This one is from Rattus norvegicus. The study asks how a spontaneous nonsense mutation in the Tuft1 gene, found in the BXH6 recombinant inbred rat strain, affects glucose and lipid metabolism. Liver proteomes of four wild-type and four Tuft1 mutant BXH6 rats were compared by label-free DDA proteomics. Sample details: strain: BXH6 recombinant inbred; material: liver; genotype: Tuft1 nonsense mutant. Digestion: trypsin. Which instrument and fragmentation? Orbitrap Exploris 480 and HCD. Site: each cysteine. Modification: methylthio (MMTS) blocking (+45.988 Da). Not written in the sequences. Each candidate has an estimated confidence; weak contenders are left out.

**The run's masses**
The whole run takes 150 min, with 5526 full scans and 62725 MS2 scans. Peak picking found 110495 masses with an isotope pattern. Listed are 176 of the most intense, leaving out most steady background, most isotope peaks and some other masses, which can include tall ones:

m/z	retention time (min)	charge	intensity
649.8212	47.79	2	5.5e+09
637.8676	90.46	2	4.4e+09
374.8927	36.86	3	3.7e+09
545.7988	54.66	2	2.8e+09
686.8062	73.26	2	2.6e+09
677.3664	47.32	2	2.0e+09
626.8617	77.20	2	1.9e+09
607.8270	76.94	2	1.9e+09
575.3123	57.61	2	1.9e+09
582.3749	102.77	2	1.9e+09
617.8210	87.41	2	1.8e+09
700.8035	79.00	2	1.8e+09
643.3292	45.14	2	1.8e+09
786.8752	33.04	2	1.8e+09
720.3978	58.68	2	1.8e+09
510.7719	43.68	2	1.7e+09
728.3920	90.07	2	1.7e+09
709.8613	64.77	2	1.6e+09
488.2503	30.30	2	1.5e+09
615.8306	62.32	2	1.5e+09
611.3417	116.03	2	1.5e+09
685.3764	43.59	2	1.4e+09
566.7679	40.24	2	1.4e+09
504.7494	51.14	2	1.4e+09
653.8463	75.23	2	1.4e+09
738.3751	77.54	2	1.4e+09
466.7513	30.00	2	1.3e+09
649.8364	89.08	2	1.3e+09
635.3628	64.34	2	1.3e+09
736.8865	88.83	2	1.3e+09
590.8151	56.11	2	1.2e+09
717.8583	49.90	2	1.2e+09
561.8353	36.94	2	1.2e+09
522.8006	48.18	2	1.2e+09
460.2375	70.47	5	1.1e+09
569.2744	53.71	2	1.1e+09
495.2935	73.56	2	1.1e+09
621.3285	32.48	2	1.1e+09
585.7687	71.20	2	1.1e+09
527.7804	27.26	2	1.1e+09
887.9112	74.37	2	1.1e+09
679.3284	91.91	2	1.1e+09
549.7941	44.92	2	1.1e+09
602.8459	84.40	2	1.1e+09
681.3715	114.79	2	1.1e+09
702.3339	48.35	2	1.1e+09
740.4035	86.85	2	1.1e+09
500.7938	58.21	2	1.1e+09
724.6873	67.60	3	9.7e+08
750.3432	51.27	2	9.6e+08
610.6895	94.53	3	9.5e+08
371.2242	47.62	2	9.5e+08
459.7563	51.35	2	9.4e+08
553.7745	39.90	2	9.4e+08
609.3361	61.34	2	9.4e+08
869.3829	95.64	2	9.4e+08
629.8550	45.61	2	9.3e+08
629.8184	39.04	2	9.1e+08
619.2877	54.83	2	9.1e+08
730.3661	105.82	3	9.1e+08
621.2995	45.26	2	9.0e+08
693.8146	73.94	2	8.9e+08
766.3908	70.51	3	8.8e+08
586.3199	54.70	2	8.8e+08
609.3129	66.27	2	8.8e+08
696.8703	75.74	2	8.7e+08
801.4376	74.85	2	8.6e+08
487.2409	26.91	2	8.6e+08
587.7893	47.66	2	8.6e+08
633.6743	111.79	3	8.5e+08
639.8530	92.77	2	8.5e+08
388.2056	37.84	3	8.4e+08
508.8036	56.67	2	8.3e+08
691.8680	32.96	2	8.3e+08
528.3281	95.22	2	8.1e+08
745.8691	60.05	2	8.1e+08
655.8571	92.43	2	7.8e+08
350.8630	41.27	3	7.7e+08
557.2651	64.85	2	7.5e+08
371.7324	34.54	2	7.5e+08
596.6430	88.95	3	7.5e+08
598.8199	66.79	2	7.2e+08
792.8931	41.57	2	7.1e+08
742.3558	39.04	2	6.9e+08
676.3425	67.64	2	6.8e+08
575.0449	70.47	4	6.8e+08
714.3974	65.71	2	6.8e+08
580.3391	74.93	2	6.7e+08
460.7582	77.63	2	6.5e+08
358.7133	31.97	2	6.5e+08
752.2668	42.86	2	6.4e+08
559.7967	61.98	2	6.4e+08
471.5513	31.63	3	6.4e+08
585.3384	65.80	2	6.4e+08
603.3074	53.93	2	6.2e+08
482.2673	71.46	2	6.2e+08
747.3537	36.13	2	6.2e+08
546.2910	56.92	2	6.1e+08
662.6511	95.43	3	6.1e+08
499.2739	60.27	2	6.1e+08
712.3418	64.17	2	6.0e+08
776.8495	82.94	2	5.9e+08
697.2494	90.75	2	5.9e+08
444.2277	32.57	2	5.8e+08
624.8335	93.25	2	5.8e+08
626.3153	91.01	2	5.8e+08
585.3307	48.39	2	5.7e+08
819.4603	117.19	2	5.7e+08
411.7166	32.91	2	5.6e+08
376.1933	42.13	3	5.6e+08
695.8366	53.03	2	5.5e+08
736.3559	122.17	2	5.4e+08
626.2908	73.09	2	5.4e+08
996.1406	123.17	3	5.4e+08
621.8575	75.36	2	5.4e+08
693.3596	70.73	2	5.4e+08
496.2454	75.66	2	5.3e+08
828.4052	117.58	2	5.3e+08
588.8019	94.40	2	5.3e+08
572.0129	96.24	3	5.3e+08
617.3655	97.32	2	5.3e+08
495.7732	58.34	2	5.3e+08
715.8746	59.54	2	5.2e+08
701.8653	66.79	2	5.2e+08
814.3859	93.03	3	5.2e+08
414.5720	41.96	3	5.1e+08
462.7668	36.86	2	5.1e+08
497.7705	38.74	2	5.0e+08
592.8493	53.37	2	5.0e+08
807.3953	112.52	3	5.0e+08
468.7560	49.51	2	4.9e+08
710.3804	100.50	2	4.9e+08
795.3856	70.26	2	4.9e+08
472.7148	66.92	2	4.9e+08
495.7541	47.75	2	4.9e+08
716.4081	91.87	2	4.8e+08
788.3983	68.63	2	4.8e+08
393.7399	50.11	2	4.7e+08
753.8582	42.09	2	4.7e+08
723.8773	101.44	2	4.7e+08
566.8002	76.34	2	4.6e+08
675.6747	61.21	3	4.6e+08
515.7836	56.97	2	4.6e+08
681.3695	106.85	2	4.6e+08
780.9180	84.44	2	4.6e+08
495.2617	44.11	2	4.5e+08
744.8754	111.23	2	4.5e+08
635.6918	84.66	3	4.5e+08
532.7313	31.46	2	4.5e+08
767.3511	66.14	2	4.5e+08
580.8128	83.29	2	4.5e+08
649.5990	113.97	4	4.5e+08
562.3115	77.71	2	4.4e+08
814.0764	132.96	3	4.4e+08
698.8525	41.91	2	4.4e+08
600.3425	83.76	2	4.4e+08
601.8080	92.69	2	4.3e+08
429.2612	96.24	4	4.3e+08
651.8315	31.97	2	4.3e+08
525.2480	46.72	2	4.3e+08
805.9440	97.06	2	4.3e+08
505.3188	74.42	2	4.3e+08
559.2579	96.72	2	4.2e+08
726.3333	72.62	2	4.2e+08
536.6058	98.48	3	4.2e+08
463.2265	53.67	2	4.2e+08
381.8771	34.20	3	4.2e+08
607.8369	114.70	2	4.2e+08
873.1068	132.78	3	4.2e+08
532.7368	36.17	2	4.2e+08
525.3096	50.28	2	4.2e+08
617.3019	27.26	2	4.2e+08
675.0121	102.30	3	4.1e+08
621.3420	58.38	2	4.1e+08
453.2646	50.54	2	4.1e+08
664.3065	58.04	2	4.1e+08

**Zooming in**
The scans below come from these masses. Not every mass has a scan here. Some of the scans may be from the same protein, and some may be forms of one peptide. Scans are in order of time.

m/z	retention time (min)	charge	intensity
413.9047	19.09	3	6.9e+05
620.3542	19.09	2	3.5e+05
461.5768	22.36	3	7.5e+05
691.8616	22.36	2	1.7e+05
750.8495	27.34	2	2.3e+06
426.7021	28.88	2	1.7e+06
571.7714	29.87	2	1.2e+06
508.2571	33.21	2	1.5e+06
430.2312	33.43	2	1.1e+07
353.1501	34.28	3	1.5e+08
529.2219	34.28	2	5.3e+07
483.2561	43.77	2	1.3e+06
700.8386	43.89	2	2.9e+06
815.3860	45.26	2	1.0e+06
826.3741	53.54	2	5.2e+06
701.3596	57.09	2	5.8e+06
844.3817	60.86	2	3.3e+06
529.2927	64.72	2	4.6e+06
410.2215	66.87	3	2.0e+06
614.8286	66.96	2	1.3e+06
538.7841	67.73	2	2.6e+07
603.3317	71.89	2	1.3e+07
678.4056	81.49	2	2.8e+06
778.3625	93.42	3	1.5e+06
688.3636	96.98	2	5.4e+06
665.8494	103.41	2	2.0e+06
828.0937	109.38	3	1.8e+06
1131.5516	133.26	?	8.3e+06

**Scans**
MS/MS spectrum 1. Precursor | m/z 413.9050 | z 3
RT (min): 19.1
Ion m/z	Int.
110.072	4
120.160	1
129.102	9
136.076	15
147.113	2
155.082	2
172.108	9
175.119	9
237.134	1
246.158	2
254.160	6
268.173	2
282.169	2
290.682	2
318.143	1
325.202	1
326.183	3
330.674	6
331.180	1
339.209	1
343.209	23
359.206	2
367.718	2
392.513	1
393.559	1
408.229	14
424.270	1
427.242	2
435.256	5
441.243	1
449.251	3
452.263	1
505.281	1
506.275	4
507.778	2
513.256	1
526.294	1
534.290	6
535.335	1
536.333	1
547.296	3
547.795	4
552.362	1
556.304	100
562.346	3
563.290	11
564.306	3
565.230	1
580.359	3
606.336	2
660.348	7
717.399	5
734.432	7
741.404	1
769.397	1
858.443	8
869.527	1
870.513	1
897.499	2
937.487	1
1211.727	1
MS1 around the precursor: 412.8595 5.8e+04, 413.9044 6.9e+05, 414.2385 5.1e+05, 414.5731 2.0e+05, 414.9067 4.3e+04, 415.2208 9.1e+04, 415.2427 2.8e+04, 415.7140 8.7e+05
Matched peaks: {"136.08": "Y immonium", "155.08": "internal-PG", "172.11": "y3(2+)", "175.12": "y1", "246.16": "y2", "254.16": "internal-PR", "282.17": "b5-NH3(2+)", "290.68": "b5(2+)", "318.14": "internal-PGY", "326.18": "y3-NH3", "330.67": "y6(2+)", "339.21": "b6(2+)", "343.21": "y3", "359.21": "b7-NH3(2+)", "367.72": "b7(2+)", "408.23": "precursor-NH3(3+)", "449.25": "b8(2+)", "452.26": "internal-PRPT", "506.28": "y4", "507.78": "y9(2+)", "547.30": "y10-H2O(2+)", "547.80": "y10-NH3(2+)", "552.36": "a5", "556.30": "y10(2+)", "562.35": "b5-H2O", "563.29": "y5", "580.36": "b5", "606.34": "internal-PRPTPG", "660.35": "y6", "717.40": "b7-NH3", "734.43": "b7", "858.44": "y8", "897.50": "b8"}
Top hit: KPRPTPGYPAR 99%
Protein: MIA SH3 domain ER export factor 3 (Mia3, A0ABK0LMS4)

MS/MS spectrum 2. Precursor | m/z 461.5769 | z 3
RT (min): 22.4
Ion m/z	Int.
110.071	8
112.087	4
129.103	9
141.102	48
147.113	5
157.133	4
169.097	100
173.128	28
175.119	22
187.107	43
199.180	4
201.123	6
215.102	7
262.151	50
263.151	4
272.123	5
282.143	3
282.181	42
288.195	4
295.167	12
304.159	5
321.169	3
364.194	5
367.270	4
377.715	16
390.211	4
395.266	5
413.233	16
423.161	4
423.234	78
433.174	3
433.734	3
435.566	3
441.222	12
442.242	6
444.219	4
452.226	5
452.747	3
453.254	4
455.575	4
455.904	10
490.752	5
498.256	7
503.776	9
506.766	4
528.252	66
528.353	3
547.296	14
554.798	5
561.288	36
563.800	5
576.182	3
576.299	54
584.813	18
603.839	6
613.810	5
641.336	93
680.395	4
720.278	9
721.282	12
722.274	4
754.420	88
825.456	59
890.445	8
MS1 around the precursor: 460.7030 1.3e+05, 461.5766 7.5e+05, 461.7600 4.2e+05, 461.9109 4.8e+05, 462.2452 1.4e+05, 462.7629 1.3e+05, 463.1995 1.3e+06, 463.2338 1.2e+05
Matched peaks: {"112.09": "R-NH3 immonium", "175.12": "y1", "187.11": "a2", "215.10": "b2", "262.15": "y2", "272.12": "b3", "364.19": "y6(2+)", "390.21": "y10(3+)", "423.23": "y11(3+)", "433.73": "y7-NH3(2+)", "442.24": "y7(2+)", "455.58": "precursor-H2O(3+)", "455.90": "precursor-NH3(3+)", "498.26": "y8-NH3(2+)", "503.78": "b9(2+)", "506.77": "y8(2+)", "547.30": "y9-H2O(2+)", "561.29": "b10(2+)", "576.30": "y10-NH3(2+)", "584.81": "y10(2+)"}
Top hit: DVGVERPRPDSR 99%
Protein: Proline-rich coiled-coil 2C (Prrc2c, A0ABK0LXS5)

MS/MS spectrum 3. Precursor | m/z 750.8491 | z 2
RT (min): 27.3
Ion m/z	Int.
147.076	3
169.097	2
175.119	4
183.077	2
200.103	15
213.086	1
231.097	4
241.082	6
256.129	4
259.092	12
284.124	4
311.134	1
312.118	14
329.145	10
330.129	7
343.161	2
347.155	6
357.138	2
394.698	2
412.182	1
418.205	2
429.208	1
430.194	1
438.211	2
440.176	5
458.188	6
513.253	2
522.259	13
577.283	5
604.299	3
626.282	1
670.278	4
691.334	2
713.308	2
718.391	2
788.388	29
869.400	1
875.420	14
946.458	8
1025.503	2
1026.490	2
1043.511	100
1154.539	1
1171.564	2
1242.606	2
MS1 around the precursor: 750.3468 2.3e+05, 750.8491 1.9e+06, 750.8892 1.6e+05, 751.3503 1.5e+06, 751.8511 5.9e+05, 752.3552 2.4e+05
Matched peaks: {"169.10": "internal-PA", "175.12": "y1", "200.10": "internal-AQ", "231.10": "a2", "241.08": "b2-H2O", "256.13": "internal-PAS", "259.09": "b2", "311.13": "internal-EAQ-H2O", "312.12": "b3-H2O", "329.15": "internal-EAQ", "330.13": "b3", "343.16": "internal-VQD", "394.70": "y7(2+)", "418.21": "y3", "429.21": "y8-H2O(2+)", "430.19": "a4", "438.21": "y8(2+)", "440.18": "b4-H2O", "458.19": "b4", "513.25": "y10-H2O(2+)", "522.26": "y10(2+)", "577.28": "y11-H2O(2+)", "604.30": "y5", "626.28": "b6", "691.33": "y6", "713.31": "b7", "788.39": "y7", "875.42": "y8", "946.46": "y9", "1025.50": "y10-H2O", "1026.49": "y10-NH3", "1043.51": "y10", "1154.54": "y11-NH3", "1171.56": "y11", "1242.61": "y12"}
Top hit: EEAQPASPSSVQDR 99%
Protein: MIA SH3 domain ER export factor 3 (Mia3, A0ABK0LMS4)

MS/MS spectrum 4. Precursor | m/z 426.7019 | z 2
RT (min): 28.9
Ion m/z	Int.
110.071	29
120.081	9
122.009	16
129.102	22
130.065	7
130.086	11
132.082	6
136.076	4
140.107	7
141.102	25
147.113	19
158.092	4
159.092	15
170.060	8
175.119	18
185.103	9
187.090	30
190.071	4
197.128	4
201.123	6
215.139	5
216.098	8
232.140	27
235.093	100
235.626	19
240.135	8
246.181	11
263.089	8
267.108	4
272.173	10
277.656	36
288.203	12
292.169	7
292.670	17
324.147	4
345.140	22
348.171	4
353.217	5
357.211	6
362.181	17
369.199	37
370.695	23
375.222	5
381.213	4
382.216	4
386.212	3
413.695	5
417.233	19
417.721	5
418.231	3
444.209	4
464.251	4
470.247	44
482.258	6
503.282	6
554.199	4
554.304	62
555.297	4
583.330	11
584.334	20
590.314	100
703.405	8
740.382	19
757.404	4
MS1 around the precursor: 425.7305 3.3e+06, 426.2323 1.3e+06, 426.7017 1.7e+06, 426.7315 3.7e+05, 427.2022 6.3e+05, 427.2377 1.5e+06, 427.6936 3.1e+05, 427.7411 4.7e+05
Matched peaks: {"122.01": "a1", "129.10": "y1-H2O", "130.09": "y1-NH3", "147.11": "y1", "235.09": "a2", "246.18": "y2", "263.09": "b2", "345.14": "internal-SQE", "357.21": "y3-H2O", "375.22": "y3", "444.21": "internal-SQEV", "503.28": "y4", "590.31": "y5", "703.41": "y6"}
Top hit: CLSQEVK 99%
Protein: Rab GTPase-binding effector protein 2 (Rabep2, Q62835)

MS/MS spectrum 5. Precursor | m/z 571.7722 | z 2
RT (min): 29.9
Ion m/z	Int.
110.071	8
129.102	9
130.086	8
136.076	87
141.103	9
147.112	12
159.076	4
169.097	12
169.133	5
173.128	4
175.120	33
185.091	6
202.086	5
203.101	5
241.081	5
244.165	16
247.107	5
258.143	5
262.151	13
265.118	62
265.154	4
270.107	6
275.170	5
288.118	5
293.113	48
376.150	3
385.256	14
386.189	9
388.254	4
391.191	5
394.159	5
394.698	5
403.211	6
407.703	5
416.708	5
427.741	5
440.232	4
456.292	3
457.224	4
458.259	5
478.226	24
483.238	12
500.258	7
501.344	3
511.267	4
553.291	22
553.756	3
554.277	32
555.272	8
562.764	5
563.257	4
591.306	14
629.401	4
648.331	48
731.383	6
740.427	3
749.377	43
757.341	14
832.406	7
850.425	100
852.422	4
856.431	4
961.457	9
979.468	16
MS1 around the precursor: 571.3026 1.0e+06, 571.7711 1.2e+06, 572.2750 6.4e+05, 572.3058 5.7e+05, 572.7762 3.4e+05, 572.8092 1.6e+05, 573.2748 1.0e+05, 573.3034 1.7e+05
Matched peaks: {"136.08": "Y immonium", "159.08": "internal-TG", "175.12": "y1", "185.09": "internal-TT-H2O", "203.10": "internal-TT", "258.14": "internal-GLS", "262.15": "y2", "265.12": "a2", "293.11": "b2", "376.15": "b3-H2O", "391.19": "y3", "394.16": "b3", "416.71": "y8-H2O(2+)", "478.23": "y4", "562.76": "precursor-H2O(2+)", "563.26": "precursor-NH3(2+)", "591.31": "y5", "648.33": "y6", "749.38": "y7", "850.43": "y8", "961.46": "y9-H2O", "979.47": "y9"}
Top hit: YETTGLSESR 99%
Protein: Syntaxin-binding protein 2 (Stxbp2, Q62753)

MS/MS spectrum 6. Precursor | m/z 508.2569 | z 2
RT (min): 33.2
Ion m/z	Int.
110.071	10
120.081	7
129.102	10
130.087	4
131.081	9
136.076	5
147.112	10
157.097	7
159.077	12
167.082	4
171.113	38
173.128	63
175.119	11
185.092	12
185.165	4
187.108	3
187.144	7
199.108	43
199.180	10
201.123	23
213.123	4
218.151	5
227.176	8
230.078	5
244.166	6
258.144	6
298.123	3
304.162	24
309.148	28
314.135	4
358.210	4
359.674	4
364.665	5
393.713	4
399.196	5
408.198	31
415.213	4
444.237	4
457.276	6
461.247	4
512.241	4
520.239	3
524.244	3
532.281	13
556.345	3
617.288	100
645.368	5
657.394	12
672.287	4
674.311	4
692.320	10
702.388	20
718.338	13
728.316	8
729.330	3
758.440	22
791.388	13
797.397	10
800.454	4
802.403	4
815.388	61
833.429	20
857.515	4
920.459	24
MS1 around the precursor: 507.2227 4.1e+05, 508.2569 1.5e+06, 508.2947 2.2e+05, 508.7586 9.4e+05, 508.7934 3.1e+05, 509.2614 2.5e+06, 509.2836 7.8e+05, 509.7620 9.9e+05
Matched peaks: {"171.11": "internal-PT-CO", "173.13": "a2", "175.12": "y1", "199.11": "internal-PT", "201.12": "b2", "304.16": "y2", "309.15": "y5(2+)", "314.14": "internal-PTD", "359.67": "y6(2+)", "399.20": "y7-H2O(2+)", "408.20": "y7(2+)", "520.24": "y4", "617.29": "y5", "718.34": "y6", "815.39": "y7"}
Top hit: SLPTPTDER 99%
Protein: Proline-rich coiled-coil 2C (Prrc2c, A0ABK0LXS5)
Probable second peptide in the scan: SAVTTVVNPK [z=2] - y1 147.11, b2 159.08, y2 244.17, b3 258.14, y3 358.21, y4 457.28, y5 556.35, y6 657.39, y7 758.44, y8 857.52

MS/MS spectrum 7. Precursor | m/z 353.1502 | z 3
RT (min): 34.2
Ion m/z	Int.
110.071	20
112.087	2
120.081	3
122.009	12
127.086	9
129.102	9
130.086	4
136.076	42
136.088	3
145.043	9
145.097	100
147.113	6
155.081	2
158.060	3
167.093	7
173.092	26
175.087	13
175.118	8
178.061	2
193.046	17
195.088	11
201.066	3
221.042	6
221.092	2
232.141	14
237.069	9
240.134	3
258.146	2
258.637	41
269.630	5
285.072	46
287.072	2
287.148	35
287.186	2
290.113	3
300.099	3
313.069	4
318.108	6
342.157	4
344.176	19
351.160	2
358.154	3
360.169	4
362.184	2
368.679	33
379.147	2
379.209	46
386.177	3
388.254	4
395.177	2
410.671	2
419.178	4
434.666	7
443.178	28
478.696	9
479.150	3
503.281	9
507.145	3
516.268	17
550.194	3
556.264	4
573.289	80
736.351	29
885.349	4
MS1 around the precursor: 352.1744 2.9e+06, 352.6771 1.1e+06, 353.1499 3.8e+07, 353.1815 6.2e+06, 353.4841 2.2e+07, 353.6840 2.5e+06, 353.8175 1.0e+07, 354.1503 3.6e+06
Matched peaks: {"110.07": "H immonium", "112.09": "R-NH3 immonium", "120.08": "F immonium", "136.08": "Y immonium", "145.10": "a2", "155.08": "b2-H2O", "167.09": "internal-GH-CO", "173.09": "b2", "175.12": "y1", "193.05": "internal-AC-CO", "195.09": "internal-GH", "221.04": "internal-AC", "221.09": "internal-YG", "232.14": "y2", "258.64": "y4(2+)", "285.07": "internal-CY-CO", "287.15": "y5(2+)", "313.07": "internal-CY", "342.16": "internal-GHF", "360.17": "y6-NH3(2+)", "362.18": "y3-NH3", "368.68": "y6(2+)", "379.21": "y3", "434.67": "y7-NH3(2+)", "443.18": "y7(2+)", "478.70": "y8(2+)", "507.15": "internal-CYGH", "516.27": "y4", "556.26": "y5-NH3", "573.29": "y5", "736.35": "y6", "885.35": "y7"}
Top hit: TACYGHFGR 99%
Protein: S-adenosylmethionine synthase isoform type-1 (Mat1a, P13444)

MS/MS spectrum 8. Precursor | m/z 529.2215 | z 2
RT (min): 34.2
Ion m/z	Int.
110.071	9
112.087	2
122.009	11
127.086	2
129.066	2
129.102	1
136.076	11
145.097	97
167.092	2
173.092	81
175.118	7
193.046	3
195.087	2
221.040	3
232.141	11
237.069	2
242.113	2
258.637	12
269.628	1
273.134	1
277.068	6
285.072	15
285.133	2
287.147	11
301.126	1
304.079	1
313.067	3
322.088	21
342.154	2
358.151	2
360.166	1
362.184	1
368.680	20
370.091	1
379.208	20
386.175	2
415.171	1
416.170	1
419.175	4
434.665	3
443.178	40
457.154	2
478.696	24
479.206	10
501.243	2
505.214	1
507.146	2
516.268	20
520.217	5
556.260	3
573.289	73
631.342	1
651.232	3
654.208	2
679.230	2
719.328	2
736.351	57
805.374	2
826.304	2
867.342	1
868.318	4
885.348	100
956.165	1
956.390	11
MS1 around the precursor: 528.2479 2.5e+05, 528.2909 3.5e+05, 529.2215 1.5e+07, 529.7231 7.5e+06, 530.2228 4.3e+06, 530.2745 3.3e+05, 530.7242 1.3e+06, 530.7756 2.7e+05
Same neutral mass as scan 7, in a different charge state and at about the same time. Recurring here: scan 7's y4(2+), y5, y5(2+), y6, y6(2+), y7, y7(2+) and y8(2+).
Matched peaks: {"110.07": "H immonium", "112.09": "R-NH3 immonium", "136.08": "Y immonium", "145.10": "a2", "167.09": "internal-GH-CO", "173.09": "b2", "175.12": "y1", "193.05": "internal-AC-CO", "195.09": "internal-GH", "221.04": "internal-AC", "232.14": "y2", "258.64": "y4(2+)", "285.07": "internal-CY-CO", "285.13": "internal-HF", "287.15": "y5(2+)", "304.08": "b3-H2O", "313.07": "internal-CY", "322.09": "b3", "342.15": "internal-GHF", "358.15": "internal-YGH", "360.17": "y6-NH3(2+)", "362.18": "y3-NH3", "368.68": "y6(2+)", "370.09": "internal-CYG", "379.21": "y3", "434.67": "y7-NH3(2+)", "443.18": "y7(2+)", "478.70": "y8(2+)", "507.15": "internal-CYGH", "516.27": "y4", "520.22": "precursor-H2O(2+)", "556.26": "y5-NH3", "573.29": "y5", "651.23": "a6", "679.23": "b6", "719.33": "y6-NH3", "736.35": "y6", "826.30": "b7", "868.32": "y7-NH3", "885.35": "y7", "956.39": "y8"}
Top hit: TACYGHFGR 99%
Protein: S-adenosylmethionine synthase isoform type-1 (Mat1a, P13444)

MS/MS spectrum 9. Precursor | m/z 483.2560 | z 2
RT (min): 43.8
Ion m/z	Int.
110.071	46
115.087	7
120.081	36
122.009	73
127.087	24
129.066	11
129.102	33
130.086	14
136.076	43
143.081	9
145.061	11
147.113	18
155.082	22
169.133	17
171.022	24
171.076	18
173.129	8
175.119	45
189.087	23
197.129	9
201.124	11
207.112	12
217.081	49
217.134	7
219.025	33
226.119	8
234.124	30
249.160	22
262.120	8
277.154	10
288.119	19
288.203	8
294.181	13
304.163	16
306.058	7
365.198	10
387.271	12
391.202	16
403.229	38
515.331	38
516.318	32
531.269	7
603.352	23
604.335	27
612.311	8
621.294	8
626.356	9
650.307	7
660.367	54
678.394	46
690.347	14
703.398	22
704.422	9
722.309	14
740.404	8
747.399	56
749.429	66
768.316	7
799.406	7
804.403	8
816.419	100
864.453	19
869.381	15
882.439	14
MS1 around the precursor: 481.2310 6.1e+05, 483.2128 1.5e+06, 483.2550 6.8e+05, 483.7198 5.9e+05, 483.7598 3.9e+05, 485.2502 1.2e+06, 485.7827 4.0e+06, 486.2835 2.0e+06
Matched peaks: {"136.08": "Y immonium", "175.12": "y1", "189.09": "a2", "217.08": "b2", "288.12": "b3", "288.20": "y2", "387.27": "y3", "515.33": "y4", "678.39": "y5", "749.43": "y6", "864.45": "y7"}
Top hit: TDAYQVLR 99%
Protein: MIA SH3 domain ER export factor 3 (Mia3, A0ABK0LMS4)

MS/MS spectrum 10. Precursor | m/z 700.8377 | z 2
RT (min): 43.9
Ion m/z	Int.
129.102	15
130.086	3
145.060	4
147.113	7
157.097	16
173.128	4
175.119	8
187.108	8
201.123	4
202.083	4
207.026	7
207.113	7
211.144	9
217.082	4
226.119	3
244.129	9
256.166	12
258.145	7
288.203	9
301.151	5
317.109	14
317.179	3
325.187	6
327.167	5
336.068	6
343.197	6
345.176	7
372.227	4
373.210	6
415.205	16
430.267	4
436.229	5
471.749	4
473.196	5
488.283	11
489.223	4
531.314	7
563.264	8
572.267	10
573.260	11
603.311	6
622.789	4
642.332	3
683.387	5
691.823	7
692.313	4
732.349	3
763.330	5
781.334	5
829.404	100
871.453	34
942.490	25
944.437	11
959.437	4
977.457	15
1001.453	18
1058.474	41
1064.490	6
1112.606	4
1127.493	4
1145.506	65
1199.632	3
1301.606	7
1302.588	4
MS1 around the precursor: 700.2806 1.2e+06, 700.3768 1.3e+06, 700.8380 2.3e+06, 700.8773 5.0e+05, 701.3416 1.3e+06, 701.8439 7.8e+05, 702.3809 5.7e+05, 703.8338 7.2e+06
Matched peaks: {"129.10": "a2", "145.06": "internal-SG", "157.10": "b2", "175.12": "y1", "187.11": "internal-VS", "202.08": "internal-SGG", "226.12": "internal-GVS-H2O", "244.13": "internal-GVS", "256.17": "b3", "288.20": "y2", "301.15": "internal-GVSG", "317.11": "internal-SGGD", "325.19": "b4-H2O", "343.20": "b4", "415.21": "y7(2+)", "488.28": "y4", "572.27": "b7", "573.26": "y11(2+)", "603.31": "y5", "622.79": "y12(2+)", "732.35": "y6", "829.40": "y7", "944.44": "y8", "1001.45": "y9", "1058.47": "y10", "1127.49": "y11-H2O", "1145.51": "y11", "1301.61": "y13"}
Top hit: VGVSGGDPEDAEIR 99%
Protein: alpha-1,2-Mannosidase (Man1a2, D3ZR49)

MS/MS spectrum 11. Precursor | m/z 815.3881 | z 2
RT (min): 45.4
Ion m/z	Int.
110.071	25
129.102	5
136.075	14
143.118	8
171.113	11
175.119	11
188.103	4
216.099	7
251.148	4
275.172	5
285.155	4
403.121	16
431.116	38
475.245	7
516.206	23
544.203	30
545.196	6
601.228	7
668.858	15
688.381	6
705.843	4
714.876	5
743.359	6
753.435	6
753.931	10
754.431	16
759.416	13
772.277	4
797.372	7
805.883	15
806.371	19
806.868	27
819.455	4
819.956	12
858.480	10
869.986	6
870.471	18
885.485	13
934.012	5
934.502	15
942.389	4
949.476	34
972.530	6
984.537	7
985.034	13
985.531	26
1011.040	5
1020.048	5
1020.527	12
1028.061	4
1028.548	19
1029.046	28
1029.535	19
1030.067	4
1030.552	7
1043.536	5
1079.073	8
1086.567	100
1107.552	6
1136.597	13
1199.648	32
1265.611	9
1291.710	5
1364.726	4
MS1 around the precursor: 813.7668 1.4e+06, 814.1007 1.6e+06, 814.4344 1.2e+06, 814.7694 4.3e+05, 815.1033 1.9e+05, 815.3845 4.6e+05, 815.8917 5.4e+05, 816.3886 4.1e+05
Matched peaks: {"110.07": "H immonium", "143.12": "internal-IG-CO", "171.11": "internal-IG", "175.12": "y1", "188.10": "internal-TN-CO", "216.10": "internal-TN", "251.15": "internal-HI", "285.16": "internal-NVA", "403.12": "a4", "431.12": "b4", "516.21": "a5", "544.20": "b5", "601.23": "b6", "668.86": "y14(2+)", "688.38": "y7", "743.36": "y15(2+)", "759.42": "y8", "772.28": "b8", "806.37": "precursor-H2O(2+)", "806.87": "precursor-NH3(2+)", "858.48": "y9", "942.39": "b10", "972.53": "y10", "1029.54": "y11", "1086.57": "y12", "1199.65": "y13"}
Top hit: GSCHIGGNVATNAGGLR 99%
Protein: D-2-hydroxyglutarate dehydrogenase, mitochondrial (D2hgdh, P84850)

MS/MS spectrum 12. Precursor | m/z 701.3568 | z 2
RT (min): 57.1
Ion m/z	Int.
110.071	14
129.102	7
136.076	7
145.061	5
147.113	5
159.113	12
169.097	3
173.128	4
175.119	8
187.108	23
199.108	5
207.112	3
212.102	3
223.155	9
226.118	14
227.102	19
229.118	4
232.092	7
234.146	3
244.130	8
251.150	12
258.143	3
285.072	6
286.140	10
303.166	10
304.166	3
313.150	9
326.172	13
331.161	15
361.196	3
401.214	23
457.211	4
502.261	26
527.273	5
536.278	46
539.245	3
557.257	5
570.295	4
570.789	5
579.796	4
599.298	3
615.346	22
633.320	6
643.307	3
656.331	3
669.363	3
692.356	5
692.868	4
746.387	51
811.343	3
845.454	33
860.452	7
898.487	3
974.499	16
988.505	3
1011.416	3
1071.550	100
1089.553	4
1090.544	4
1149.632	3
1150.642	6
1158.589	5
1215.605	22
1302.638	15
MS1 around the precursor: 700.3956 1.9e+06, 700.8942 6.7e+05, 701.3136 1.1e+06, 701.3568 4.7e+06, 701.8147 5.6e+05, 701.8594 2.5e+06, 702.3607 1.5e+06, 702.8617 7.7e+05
Matched peaks: {"145.06": "internal-SG", "159.11": "a2", "169.10": "b2-H2O", "175.12": "y1", "187.11": "b2", "199.11": "internal-TP", "226.12": "b3-H2O", "227.10": "internal-PE", "229.12": "internal-EV", "232.09": "internal-SGS", "244.13": "b3", "303.17": "a4", "313.15": "b4-H2O", "326.17": "internal-PEV", "331.16": "b4", "401.21": "y3", "457.21": "internal-PEVM", "502.26": "y4", "527.27": "y9-H2O(2+)", "536.28": "y9(2+)", "539.25": "b6-H2O", "557.26": "b6", "570.30": "internal-PEVML", "570.79": "y10-H2O(2+)", "579.80": "y10(2+)", "599.30": "y11-H2O(2+)", "615.35": "y5", "643.31": "y12-NH3(2+)", "656.33": "b7", "692.36": "precursor-H2O(2+)", "746.39": "y6", "845.45": "y7", "974.50": "y8", "1071.55": "y9", "1158.59": "y10", "1215.61": "y11", "1302.64": "y12"}
Top hit: VSGSPEVMLTPER 99%
Protein: D-2-hydroxyglutarate dehydrogenase, mitochondrial (D2hgdh, P84850)
Probable second peptide in the scan: CYTQNIDTLER [z=2] - y5 633.32, y7 860.45, y8 988.51, y9 1089.55

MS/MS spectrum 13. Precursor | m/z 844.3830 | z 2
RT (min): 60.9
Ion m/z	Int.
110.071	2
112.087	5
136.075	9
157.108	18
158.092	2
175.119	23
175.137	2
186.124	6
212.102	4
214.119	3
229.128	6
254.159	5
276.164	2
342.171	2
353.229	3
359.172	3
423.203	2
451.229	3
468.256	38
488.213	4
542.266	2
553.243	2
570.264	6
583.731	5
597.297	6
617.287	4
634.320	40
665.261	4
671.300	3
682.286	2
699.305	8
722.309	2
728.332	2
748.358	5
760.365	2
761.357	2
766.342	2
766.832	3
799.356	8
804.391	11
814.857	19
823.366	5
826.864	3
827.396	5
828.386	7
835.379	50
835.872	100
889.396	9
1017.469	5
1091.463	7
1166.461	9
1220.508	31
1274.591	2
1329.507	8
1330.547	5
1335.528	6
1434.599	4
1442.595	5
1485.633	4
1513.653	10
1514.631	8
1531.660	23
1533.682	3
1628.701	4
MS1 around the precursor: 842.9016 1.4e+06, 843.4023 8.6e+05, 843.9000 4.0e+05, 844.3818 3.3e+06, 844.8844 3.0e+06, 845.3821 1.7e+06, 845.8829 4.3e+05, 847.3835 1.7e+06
Matched peaks: {"112.09": "R-NH3 immonium", "136.08": "Y immonium", "157.11": "y1-H2O", "158.09": "y1-NH3", "175.12": "y1", "229.13": "y2-NH3", "254.16": "b2", "353.23": "b3", "451.23": "b4-NH3", "468.26": "b4", "583.73": "b9(2+)", "597.30": "b5", "665.26": "b10(2+)", "671.30": "y5", "760.37": "b6", "766.34": "y12(2+)", "799.36": "y6", "835.38": "precursor-H2O(2+)", "835.87": "precursor-NH3(2+)", "889.40": "b7", "1017.47": "b8", "1091.46": "y8", "1166.46": "b9", "1220.51": "y9", "1329.51": "b10", "1335.53": "y10", "1434.60": "y11", "1442.60": "b11", "1513.65": "b12", "1514.63": "y12-NH3", "1531.66": "y12"}
Top hit: RPVDEYEQCYLAR 99%
Protein: Inhibitor of carbonic anhydrase (Inhca, A0ABK0LXQ3)

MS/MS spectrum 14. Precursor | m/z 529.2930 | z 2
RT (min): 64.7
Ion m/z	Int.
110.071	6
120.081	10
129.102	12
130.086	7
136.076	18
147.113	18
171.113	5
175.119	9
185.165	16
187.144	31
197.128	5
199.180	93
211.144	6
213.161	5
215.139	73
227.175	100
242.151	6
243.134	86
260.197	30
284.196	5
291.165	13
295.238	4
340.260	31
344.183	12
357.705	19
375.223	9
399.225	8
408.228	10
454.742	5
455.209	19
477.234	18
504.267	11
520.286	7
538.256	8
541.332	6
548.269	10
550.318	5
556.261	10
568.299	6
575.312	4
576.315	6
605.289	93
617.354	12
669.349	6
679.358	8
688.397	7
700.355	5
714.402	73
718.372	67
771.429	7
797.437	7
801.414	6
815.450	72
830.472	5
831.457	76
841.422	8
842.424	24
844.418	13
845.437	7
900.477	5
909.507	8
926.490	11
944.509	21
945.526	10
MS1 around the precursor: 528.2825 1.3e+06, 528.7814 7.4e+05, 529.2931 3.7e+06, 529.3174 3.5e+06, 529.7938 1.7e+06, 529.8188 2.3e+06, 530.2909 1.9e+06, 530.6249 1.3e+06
Matched peaks: {"129.10": "y1-H2O", "130.09": "y1-NH3", "147.11": "y1", "215.14": "a2", "243.13": "b2", "260.20": "y2", "344.18": "b3", "357.71": "y6(2+)", "375.22": "y3", "399.23": "y7-H2O(2+)", "408.23": "y7(2+)", "504.27": "y4", "520.29": "precursor-H2O(2+)", "568.30": "internal-PLEDI", "617.35": "y5", "714.40": "y6", "797.44": "y7-H2O", "815.45": "y7", "926.49": "y8-H2O"}
Top hit: LETPLEDIK 99%
Protein: Interferon gamma inducible protein, isoform CRA_a (Ifi47, A6HDU9)

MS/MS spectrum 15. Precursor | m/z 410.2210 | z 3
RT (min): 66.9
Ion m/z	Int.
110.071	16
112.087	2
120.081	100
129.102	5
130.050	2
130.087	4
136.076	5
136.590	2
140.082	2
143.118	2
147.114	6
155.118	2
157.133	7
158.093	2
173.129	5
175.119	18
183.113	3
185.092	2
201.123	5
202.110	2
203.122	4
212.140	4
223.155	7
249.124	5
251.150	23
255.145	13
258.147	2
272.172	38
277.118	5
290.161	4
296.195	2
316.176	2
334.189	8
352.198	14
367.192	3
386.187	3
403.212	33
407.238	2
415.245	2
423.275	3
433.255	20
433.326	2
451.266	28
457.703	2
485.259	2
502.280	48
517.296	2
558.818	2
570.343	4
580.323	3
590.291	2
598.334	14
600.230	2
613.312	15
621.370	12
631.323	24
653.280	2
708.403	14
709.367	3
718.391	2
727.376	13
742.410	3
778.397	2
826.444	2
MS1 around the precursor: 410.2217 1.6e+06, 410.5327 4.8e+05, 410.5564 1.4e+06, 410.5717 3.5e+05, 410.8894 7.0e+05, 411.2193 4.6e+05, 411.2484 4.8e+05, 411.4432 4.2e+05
Matched peaks: {"110.07": "H immonium", "112.09": "R-NH3 immonium", "120.08": "F immonium", "136.59": "y2(2+)", "158.09": "y1-NH3", "173.13": "internal-TV-CO", "175.12": "y1", "183.11": "internal-TV-H2O", "201.12": "internal-TV", "202.11": "y3(2+)", "223.16": "a2", "249.12": "internal-FE-CO", "251.15": "b2", "255.15": "y2-NH3", "272.17": "y2", "277.12": "internal-FE", "334.19": "b3-H2O", "352.20": "b3", "386.19": "y3-NH3", "403.21": "y3", "423.28": "a4", "433.26": "b4-H2O", "451.27": "b4", "502.28": "y4", "570.34": "a5", "580.32": "b5-H2O", "598.33": "b5", "613.31": "y5-H2O", "631.32": "y5", "709.37": "b6-H2O", "727.38": "b6", "778.40": "y6", "826.44": "b7"}
Top hit: HLTVFEVMPR 99%
Protein: Inhibitor of carbonic anhydrase (Inhca, A0ABK0LXQ3)

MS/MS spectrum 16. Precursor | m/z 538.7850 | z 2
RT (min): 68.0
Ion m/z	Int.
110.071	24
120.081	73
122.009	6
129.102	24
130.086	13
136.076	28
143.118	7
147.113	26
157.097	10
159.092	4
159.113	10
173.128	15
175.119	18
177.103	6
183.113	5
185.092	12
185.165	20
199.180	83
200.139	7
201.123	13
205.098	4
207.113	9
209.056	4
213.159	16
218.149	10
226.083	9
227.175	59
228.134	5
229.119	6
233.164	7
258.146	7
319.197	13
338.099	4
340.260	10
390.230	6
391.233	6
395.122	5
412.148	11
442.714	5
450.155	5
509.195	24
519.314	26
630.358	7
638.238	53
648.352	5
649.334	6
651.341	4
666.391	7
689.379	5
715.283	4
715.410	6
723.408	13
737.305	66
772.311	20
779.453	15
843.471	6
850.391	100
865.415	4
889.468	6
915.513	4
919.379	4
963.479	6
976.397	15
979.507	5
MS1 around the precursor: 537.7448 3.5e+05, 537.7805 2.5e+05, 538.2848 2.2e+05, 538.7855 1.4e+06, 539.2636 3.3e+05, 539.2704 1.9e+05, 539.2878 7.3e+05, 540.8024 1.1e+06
Matched peaks: {"175.12": "y1", "185.17": "internal-IV-CO", "199.18": "a2", "201.12": "internal-VE-CO", "213.16": "internal-IV", "227.18": "b2", "229.12": "internal-VE", "340.26": "b3", "509.20": "y4", "638.24": "y5", "737.31": "y6", "850.39": "y7", "963.48": "y8"}
Top hit: LIIVEGCQR 99%
Protein: Sodium/potassium-transporting ATPase subunit alpha-1 (Atp1a1, P06685) (or a close relative)

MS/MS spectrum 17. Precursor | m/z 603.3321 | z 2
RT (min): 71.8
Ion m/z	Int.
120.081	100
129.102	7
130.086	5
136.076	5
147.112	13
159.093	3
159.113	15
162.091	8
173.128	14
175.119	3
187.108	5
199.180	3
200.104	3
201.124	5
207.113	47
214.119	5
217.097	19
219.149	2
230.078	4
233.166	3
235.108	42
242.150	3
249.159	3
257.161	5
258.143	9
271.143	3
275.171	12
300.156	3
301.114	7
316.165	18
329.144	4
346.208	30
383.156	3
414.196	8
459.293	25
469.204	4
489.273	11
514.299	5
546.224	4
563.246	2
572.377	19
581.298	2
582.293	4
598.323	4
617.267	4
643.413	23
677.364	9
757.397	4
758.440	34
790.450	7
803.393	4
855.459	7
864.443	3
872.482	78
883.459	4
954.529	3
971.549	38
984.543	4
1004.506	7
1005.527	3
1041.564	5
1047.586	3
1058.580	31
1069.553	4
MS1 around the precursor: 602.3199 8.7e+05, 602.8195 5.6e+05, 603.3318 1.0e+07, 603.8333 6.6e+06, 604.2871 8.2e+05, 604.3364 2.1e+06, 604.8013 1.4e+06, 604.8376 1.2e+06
Matched peaks: {"120.08": "F immonium", "129.10": "y1-H2O", "130.09": "y1-NH3", "147.11": "y1", "159.11": "internal-SV-CO", "187.11": "internal-SV", "200.10": "internal-AQ", "207.11": "a2", "214.12": "internal-VN", "217.10": "b2-H2O", "230.08": "internal-ND", "235.11": "b2", "257.16": "y2-H2O", "258.14": "y2-NH3", "275.17": "y2", "300.16": "internal-DAL", "301.11": "internal-NDA", "316.17": "b3-H2O", "329.14": "internal-VND", "346.21": "y3", "414.20": "internal-NDAL", "459.29": "y4", "546.22": "b5-NH3", "563.25": "b5", "572.38": "y5", "643.41": "y6", "758.44": "y7", "855.46": "y8-NH3", "872.48": "y8", "954.53": "y9-NH3", "971.55": "y9", "1041.56": "y10-NH3", "1058.58": "y10"}
Top hit: FSVNDALLAQK 99%
Protein: Interferon gamma inducible protein, isoform CRA_a (Ifi47, A6HDU9)

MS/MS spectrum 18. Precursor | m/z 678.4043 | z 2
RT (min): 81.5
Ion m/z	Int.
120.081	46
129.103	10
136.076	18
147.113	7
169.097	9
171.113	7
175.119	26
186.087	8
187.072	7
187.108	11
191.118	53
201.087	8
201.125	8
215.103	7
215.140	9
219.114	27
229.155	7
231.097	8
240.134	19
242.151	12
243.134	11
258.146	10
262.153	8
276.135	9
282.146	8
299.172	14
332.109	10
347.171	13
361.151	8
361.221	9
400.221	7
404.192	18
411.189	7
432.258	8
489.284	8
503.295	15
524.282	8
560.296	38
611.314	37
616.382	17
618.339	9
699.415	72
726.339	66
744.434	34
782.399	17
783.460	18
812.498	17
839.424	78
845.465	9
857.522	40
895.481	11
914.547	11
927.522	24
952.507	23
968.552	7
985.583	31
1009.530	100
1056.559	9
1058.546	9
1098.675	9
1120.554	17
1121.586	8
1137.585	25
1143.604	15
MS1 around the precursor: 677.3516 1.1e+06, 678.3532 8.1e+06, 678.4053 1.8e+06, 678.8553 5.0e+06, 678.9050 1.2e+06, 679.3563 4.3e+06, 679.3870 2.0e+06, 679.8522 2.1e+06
Matched peaks: {"169.10": "b2-H2O", "175.12": "y1", "187.11": "b2", "240.13": "b3-H2O", "258.15": "b3", "503.30": "y4", "616.38": "y5", "744.43": "y6", "857.52": "y7", "968.55": "y8-NH3", "985.58": "y8", "1098.68": "y9"}
Top hit: VSALQLQLSQLR 99%
Protein: RUN and FYVE domain-containing protein 1 (Rufy1, F1LR42)
Probable second peptide in the scan: AFQGLLDSYSVR [z=2] - b2 219.11, b3 347.17, y3 361.22, b4 404.19, y4 524.28, y5 611.31, y6 726.34, y7 839.42, y8 952.51, y9 1009.53

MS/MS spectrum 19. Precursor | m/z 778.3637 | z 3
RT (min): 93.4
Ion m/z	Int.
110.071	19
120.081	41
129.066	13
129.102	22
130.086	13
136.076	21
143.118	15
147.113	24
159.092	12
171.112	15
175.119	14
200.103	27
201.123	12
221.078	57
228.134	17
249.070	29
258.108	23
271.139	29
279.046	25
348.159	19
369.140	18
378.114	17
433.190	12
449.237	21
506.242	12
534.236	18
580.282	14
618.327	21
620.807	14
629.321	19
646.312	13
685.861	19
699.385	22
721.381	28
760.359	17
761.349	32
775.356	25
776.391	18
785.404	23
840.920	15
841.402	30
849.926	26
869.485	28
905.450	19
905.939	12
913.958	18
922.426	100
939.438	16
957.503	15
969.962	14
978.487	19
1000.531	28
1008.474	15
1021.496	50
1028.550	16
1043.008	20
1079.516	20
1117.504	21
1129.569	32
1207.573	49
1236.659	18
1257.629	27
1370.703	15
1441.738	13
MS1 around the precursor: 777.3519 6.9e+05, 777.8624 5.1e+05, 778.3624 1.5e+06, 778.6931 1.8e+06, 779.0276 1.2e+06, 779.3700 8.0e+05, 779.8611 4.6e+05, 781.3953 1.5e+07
Matched peaks: {"110.07": "H immonium", "129.10": "y1-H2O", "130.09": "y1-NH3", "143.12": "internal-GL-CO", "147.11": "y1", "171.11": "internal-GL", "200.10": "internal-QA", "201.12": "internal-LS", "221.08": "a2", "249.07": "b2", "258.11": "internal-EQ", "279.05": "internal-CE", "378.11": "b3", "449.24": "y4", "620.81": "y11-NH3(2+)", "629.32": "y11(2+)", "685.86": "y12(2+)", "699.39": "y6", "721.38": "y13(2+)", "776.39": "y14-H2O(2+)", "785.40": "y14(2+)", "840.92": "y15-H2O(2+)", "841.40": "y15-NH3(2+)", "849.93": "y15(2+)", "869.49": "y8", "905.45": "y16-NH3(2+)", "913.96": "y16(2+)", "969.96": "y17-NH3(2+)", "978.49": "y17(2+)", "1000.53": "y9", "1043.01": "y18(2+)", "1117.50": "y19(2+)", "1129.57": "y10", "1257.63": "y11", "1370.70": "y12", "1441.74": "y13"}
Top hit: VCEEQEQALQEMGLHLSQSK 99%
Protein: RUN and FYVE domain-containing protein 1 (Rufy1, F1LR42)

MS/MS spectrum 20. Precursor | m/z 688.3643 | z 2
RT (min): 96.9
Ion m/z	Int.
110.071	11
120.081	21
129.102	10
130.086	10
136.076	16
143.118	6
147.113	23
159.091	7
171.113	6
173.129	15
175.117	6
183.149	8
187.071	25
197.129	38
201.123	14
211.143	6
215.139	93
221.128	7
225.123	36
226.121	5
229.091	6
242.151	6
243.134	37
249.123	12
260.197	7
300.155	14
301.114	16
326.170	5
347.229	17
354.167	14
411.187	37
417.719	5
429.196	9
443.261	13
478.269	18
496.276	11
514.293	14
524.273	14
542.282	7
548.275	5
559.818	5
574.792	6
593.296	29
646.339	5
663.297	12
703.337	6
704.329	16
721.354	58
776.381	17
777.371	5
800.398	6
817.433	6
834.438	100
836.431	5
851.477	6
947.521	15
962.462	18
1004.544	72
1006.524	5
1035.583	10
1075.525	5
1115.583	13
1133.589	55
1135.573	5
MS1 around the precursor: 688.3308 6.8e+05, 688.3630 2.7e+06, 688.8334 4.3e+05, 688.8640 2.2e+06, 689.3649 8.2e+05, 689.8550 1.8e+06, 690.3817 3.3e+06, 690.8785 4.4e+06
Matched peaks: {"129.10": "y1-H2O", "130.09": "y1-NH3", "143.12": "internal-GL-CO", "147.11": "y1", "171.11": "internal-GL", "173.13": "internal-SI-CO", "187.07": "internal-EG", "201.12": "internal-SI", "215.14": "a2", "225.12": "b2-H2O", "242.15": "internal-LQ", "243.13": "b2", "260.20": "y2", "300.16": "internal-LEG", "347.23": "y3", "354.17": "b3-H2O", "411.19": "b4-H2O", "417.72": "y7(2+)", "429.20": "b4", "478.27": "y4", "524.27": "b5-H2O", "542.28": "b5", "593.30": "y5", "703.34": "y6-H2O", "704.33": "y6-NH3", "721.35": "y6", "834.44": "y7", "947.52": "y8", "1004.54": "y9", "1115.58": "y10-H2O", "1133.59": "y10"}
Top hit: ELEGLLQDMSIK 99%
Protein: MIA SH3 domain ER export factor 3 (Mia3, A0ABK0LMS4)

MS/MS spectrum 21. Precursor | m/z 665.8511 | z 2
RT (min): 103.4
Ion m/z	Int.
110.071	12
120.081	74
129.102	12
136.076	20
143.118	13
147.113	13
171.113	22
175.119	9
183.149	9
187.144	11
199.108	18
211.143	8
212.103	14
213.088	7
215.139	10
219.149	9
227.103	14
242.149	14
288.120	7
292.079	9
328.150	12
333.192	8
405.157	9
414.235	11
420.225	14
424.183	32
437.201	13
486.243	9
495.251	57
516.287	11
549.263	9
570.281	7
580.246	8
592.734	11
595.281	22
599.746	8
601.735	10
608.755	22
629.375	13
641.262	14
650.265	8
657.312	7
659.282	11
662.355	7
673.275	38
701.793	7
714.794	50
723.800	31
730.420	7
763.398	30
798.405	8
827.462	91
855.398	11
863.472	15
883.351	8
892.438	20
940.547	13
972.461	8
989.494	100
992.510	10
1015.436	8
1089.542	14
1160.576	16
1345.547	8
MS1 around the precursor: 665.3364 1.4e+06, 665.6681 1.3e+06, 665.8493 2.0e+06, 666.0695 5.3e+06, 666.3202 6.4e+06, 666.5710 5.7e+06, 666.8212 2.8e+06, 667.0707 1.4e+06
Matched peaks: {"143.12": "a2", "171.11": "b2", "175.12": "y1", "242.15": "b3", "414.24": "y7(2+)", "827.46": "y7", "940.55": "y8", "1089.54": "y9", "1160.58": "y10"}
Top hit: VAACLPIDDVLR 99%
Protein: Protein cereblon (Crbn, Q56AP7)

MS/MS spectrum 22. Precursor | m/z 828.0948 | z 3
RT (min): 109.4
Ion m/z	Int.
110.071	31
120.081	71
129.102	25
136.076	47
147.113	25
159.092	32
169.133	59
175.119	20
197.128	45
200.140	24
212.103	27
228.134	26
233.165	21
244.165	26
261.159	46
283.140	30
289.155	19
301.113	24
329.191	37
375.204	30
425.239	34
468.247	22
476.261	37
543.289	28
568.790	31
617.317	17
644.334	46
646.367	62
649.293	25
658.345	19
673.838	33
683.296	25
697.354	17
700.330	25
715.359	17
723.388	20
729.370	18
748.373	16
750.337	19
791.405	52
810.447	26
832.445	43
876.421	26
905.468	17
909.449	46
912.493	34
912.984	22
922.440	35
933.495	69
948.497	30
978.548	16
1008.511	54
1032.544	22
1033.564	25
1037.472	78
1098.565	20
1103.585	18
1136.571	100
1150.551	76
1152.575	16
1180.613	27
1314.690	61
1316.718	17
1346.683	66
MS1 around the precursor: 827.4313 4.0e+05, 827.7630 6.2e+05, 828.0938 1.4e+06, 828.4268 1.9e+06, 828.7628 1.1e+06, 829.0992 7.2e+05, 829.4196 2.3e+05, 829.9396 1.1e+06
Matched peaks: {"110.07": "H immonium", "120.08": "F immonium", "129.10": "y1-H2O", "147.11": "y1", "169.13": "internal-PV-CO", "197.13": "internal-PV", "200.14": "internal-VQ-CO", "212.10": "internal-NP", "228.13": "internal-VQ", "233.17": "a2", "244.17": "y2", "261.16": "b2", "425.24": "internal-PVLD", "543.29": "y5", "568.79": "b10(2+)", "617.32": "b11(2+)", "644.33": "y6", "649.29": "internal-PHEVAD", "658.35": "b12-NH3(2+)", "673.84": "y12(2+)", "723.39": "b6", "791.41": "y7", "909.45": "b8", "922.44": "y8", "1008.51": "b9", "1037.47": "y9", "1136.57": "b10", "1150.55": "y10", "1314.69": "b12-H2O", "1346.68": "y12"}
Top hit: LFPHEVADVQPVLDMFTGQNPK 90%
Protein: Tubulin-specific chaperone D (Tbcd, A0A8I5ZJB6)

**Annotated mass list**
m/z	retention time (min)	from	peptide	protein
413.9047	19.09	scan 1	KPRPTPGYPAR	Mia3
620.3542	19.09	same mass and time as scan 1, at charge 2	KPRPTPGYPAR	Mia3
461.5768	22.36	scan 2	DVGVERPRPDSR	Prrc2c
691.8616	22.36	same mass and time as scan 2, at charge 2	DVGVERPRPDSR	Prrc2c
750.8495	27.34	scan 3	EEAQPASPSSVQDR	Mia3
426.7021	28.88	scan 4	CLSQEVK	Rabep2
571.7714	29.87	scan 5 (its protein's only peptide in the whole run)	YETTGLSESR	Stxbp2 (rests on one peptide)
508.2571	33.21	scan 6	SLPTPTDER	Prrc2c
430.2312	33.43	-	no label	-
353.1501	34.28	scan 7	TACYGHFGR	Mat1a
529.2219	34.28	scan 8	TACYGHFGR	Mat1a
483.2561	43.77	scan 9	TDAYQVLR	Mia3
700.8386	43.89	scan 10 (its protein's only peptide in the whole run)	VGVSGGDPEDAEIR	Man1a2 (rests on one peptide)
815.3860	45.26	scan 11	GSCHIGGNVATNAGGLR	D2hgdh
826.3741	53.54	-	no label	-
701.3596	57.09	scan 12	VSGSPEVMLTPER	D2hgdh
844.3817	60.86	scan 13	RPVDEYEQCYLAR	Inhca
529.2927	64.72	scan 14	LETPLEDIK	Ifi47
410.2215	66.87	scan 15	HLTVFEVMPR	Inhca
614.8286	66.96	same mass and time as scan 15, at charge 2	HLTVFEVMPR	Inhca
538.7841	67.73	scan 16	LIIVEGCQR	Atp1a1 (or a close relative)
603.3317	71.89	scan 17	FSVNDALLAQK	Ifi47
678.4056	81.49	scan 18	VSALQLQLSQLR	Rufy1
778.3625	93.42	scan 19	VCEEQEQALQEMGLHLSQSK	Rufy1
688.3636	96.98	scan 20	ELEGLLQDMSIK	Mia3
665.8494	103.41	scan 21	VAACLPIDDVLR	Crbn
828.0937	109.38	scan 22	LFPHEVADVQPVLDMFTGQNPK	Tbcd
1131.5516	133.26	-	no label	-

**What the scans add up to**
- Scans 1, 3, 9 and 20: 4 peptides of MIA SH3 domain ER export factor 3 (Mia3, A0ABK0LMS4). These scans cover residues 259-266, 417-427, 935-946 and 1947-1960 of its 1968 residues.
- Scans 2 and 6: 2 peptides of Proline-rich coiled-coil 2C (Prrc2c, A0ABK0LXS5). These scans cover residues 894-902 and 1132-1143 of its 2864 residues.
- Scans 11 and 12: 2 peptides of D-2-hydroxyglutarate dehydrogenase, mitochondrial (D2hgdh, P84850). These scans cover residues 53-65 and 210-226 of its 535 residues.
- Scans 13 and 15: 2 peptides of Inhibitor of carbonic anhydrase (Inhca, A0ABK0LXQ3). These scans cover residues 334-343 and 360-372 of its 808 residues.
- Scans 14 and 17: 2 peptides of Interferon gamma inducible protein, isoform CRA_a (Ifi47, A6HDU9). These scans cover residues 177-187 and 351-359 of its 432 residues.
- Scans 18 and 19: 2 peptides of RUN and FYVE domain-containing protein 1 (Rufy1, F1LR42). These scans cover residues 533-544 and 605-624 of its 711 residues.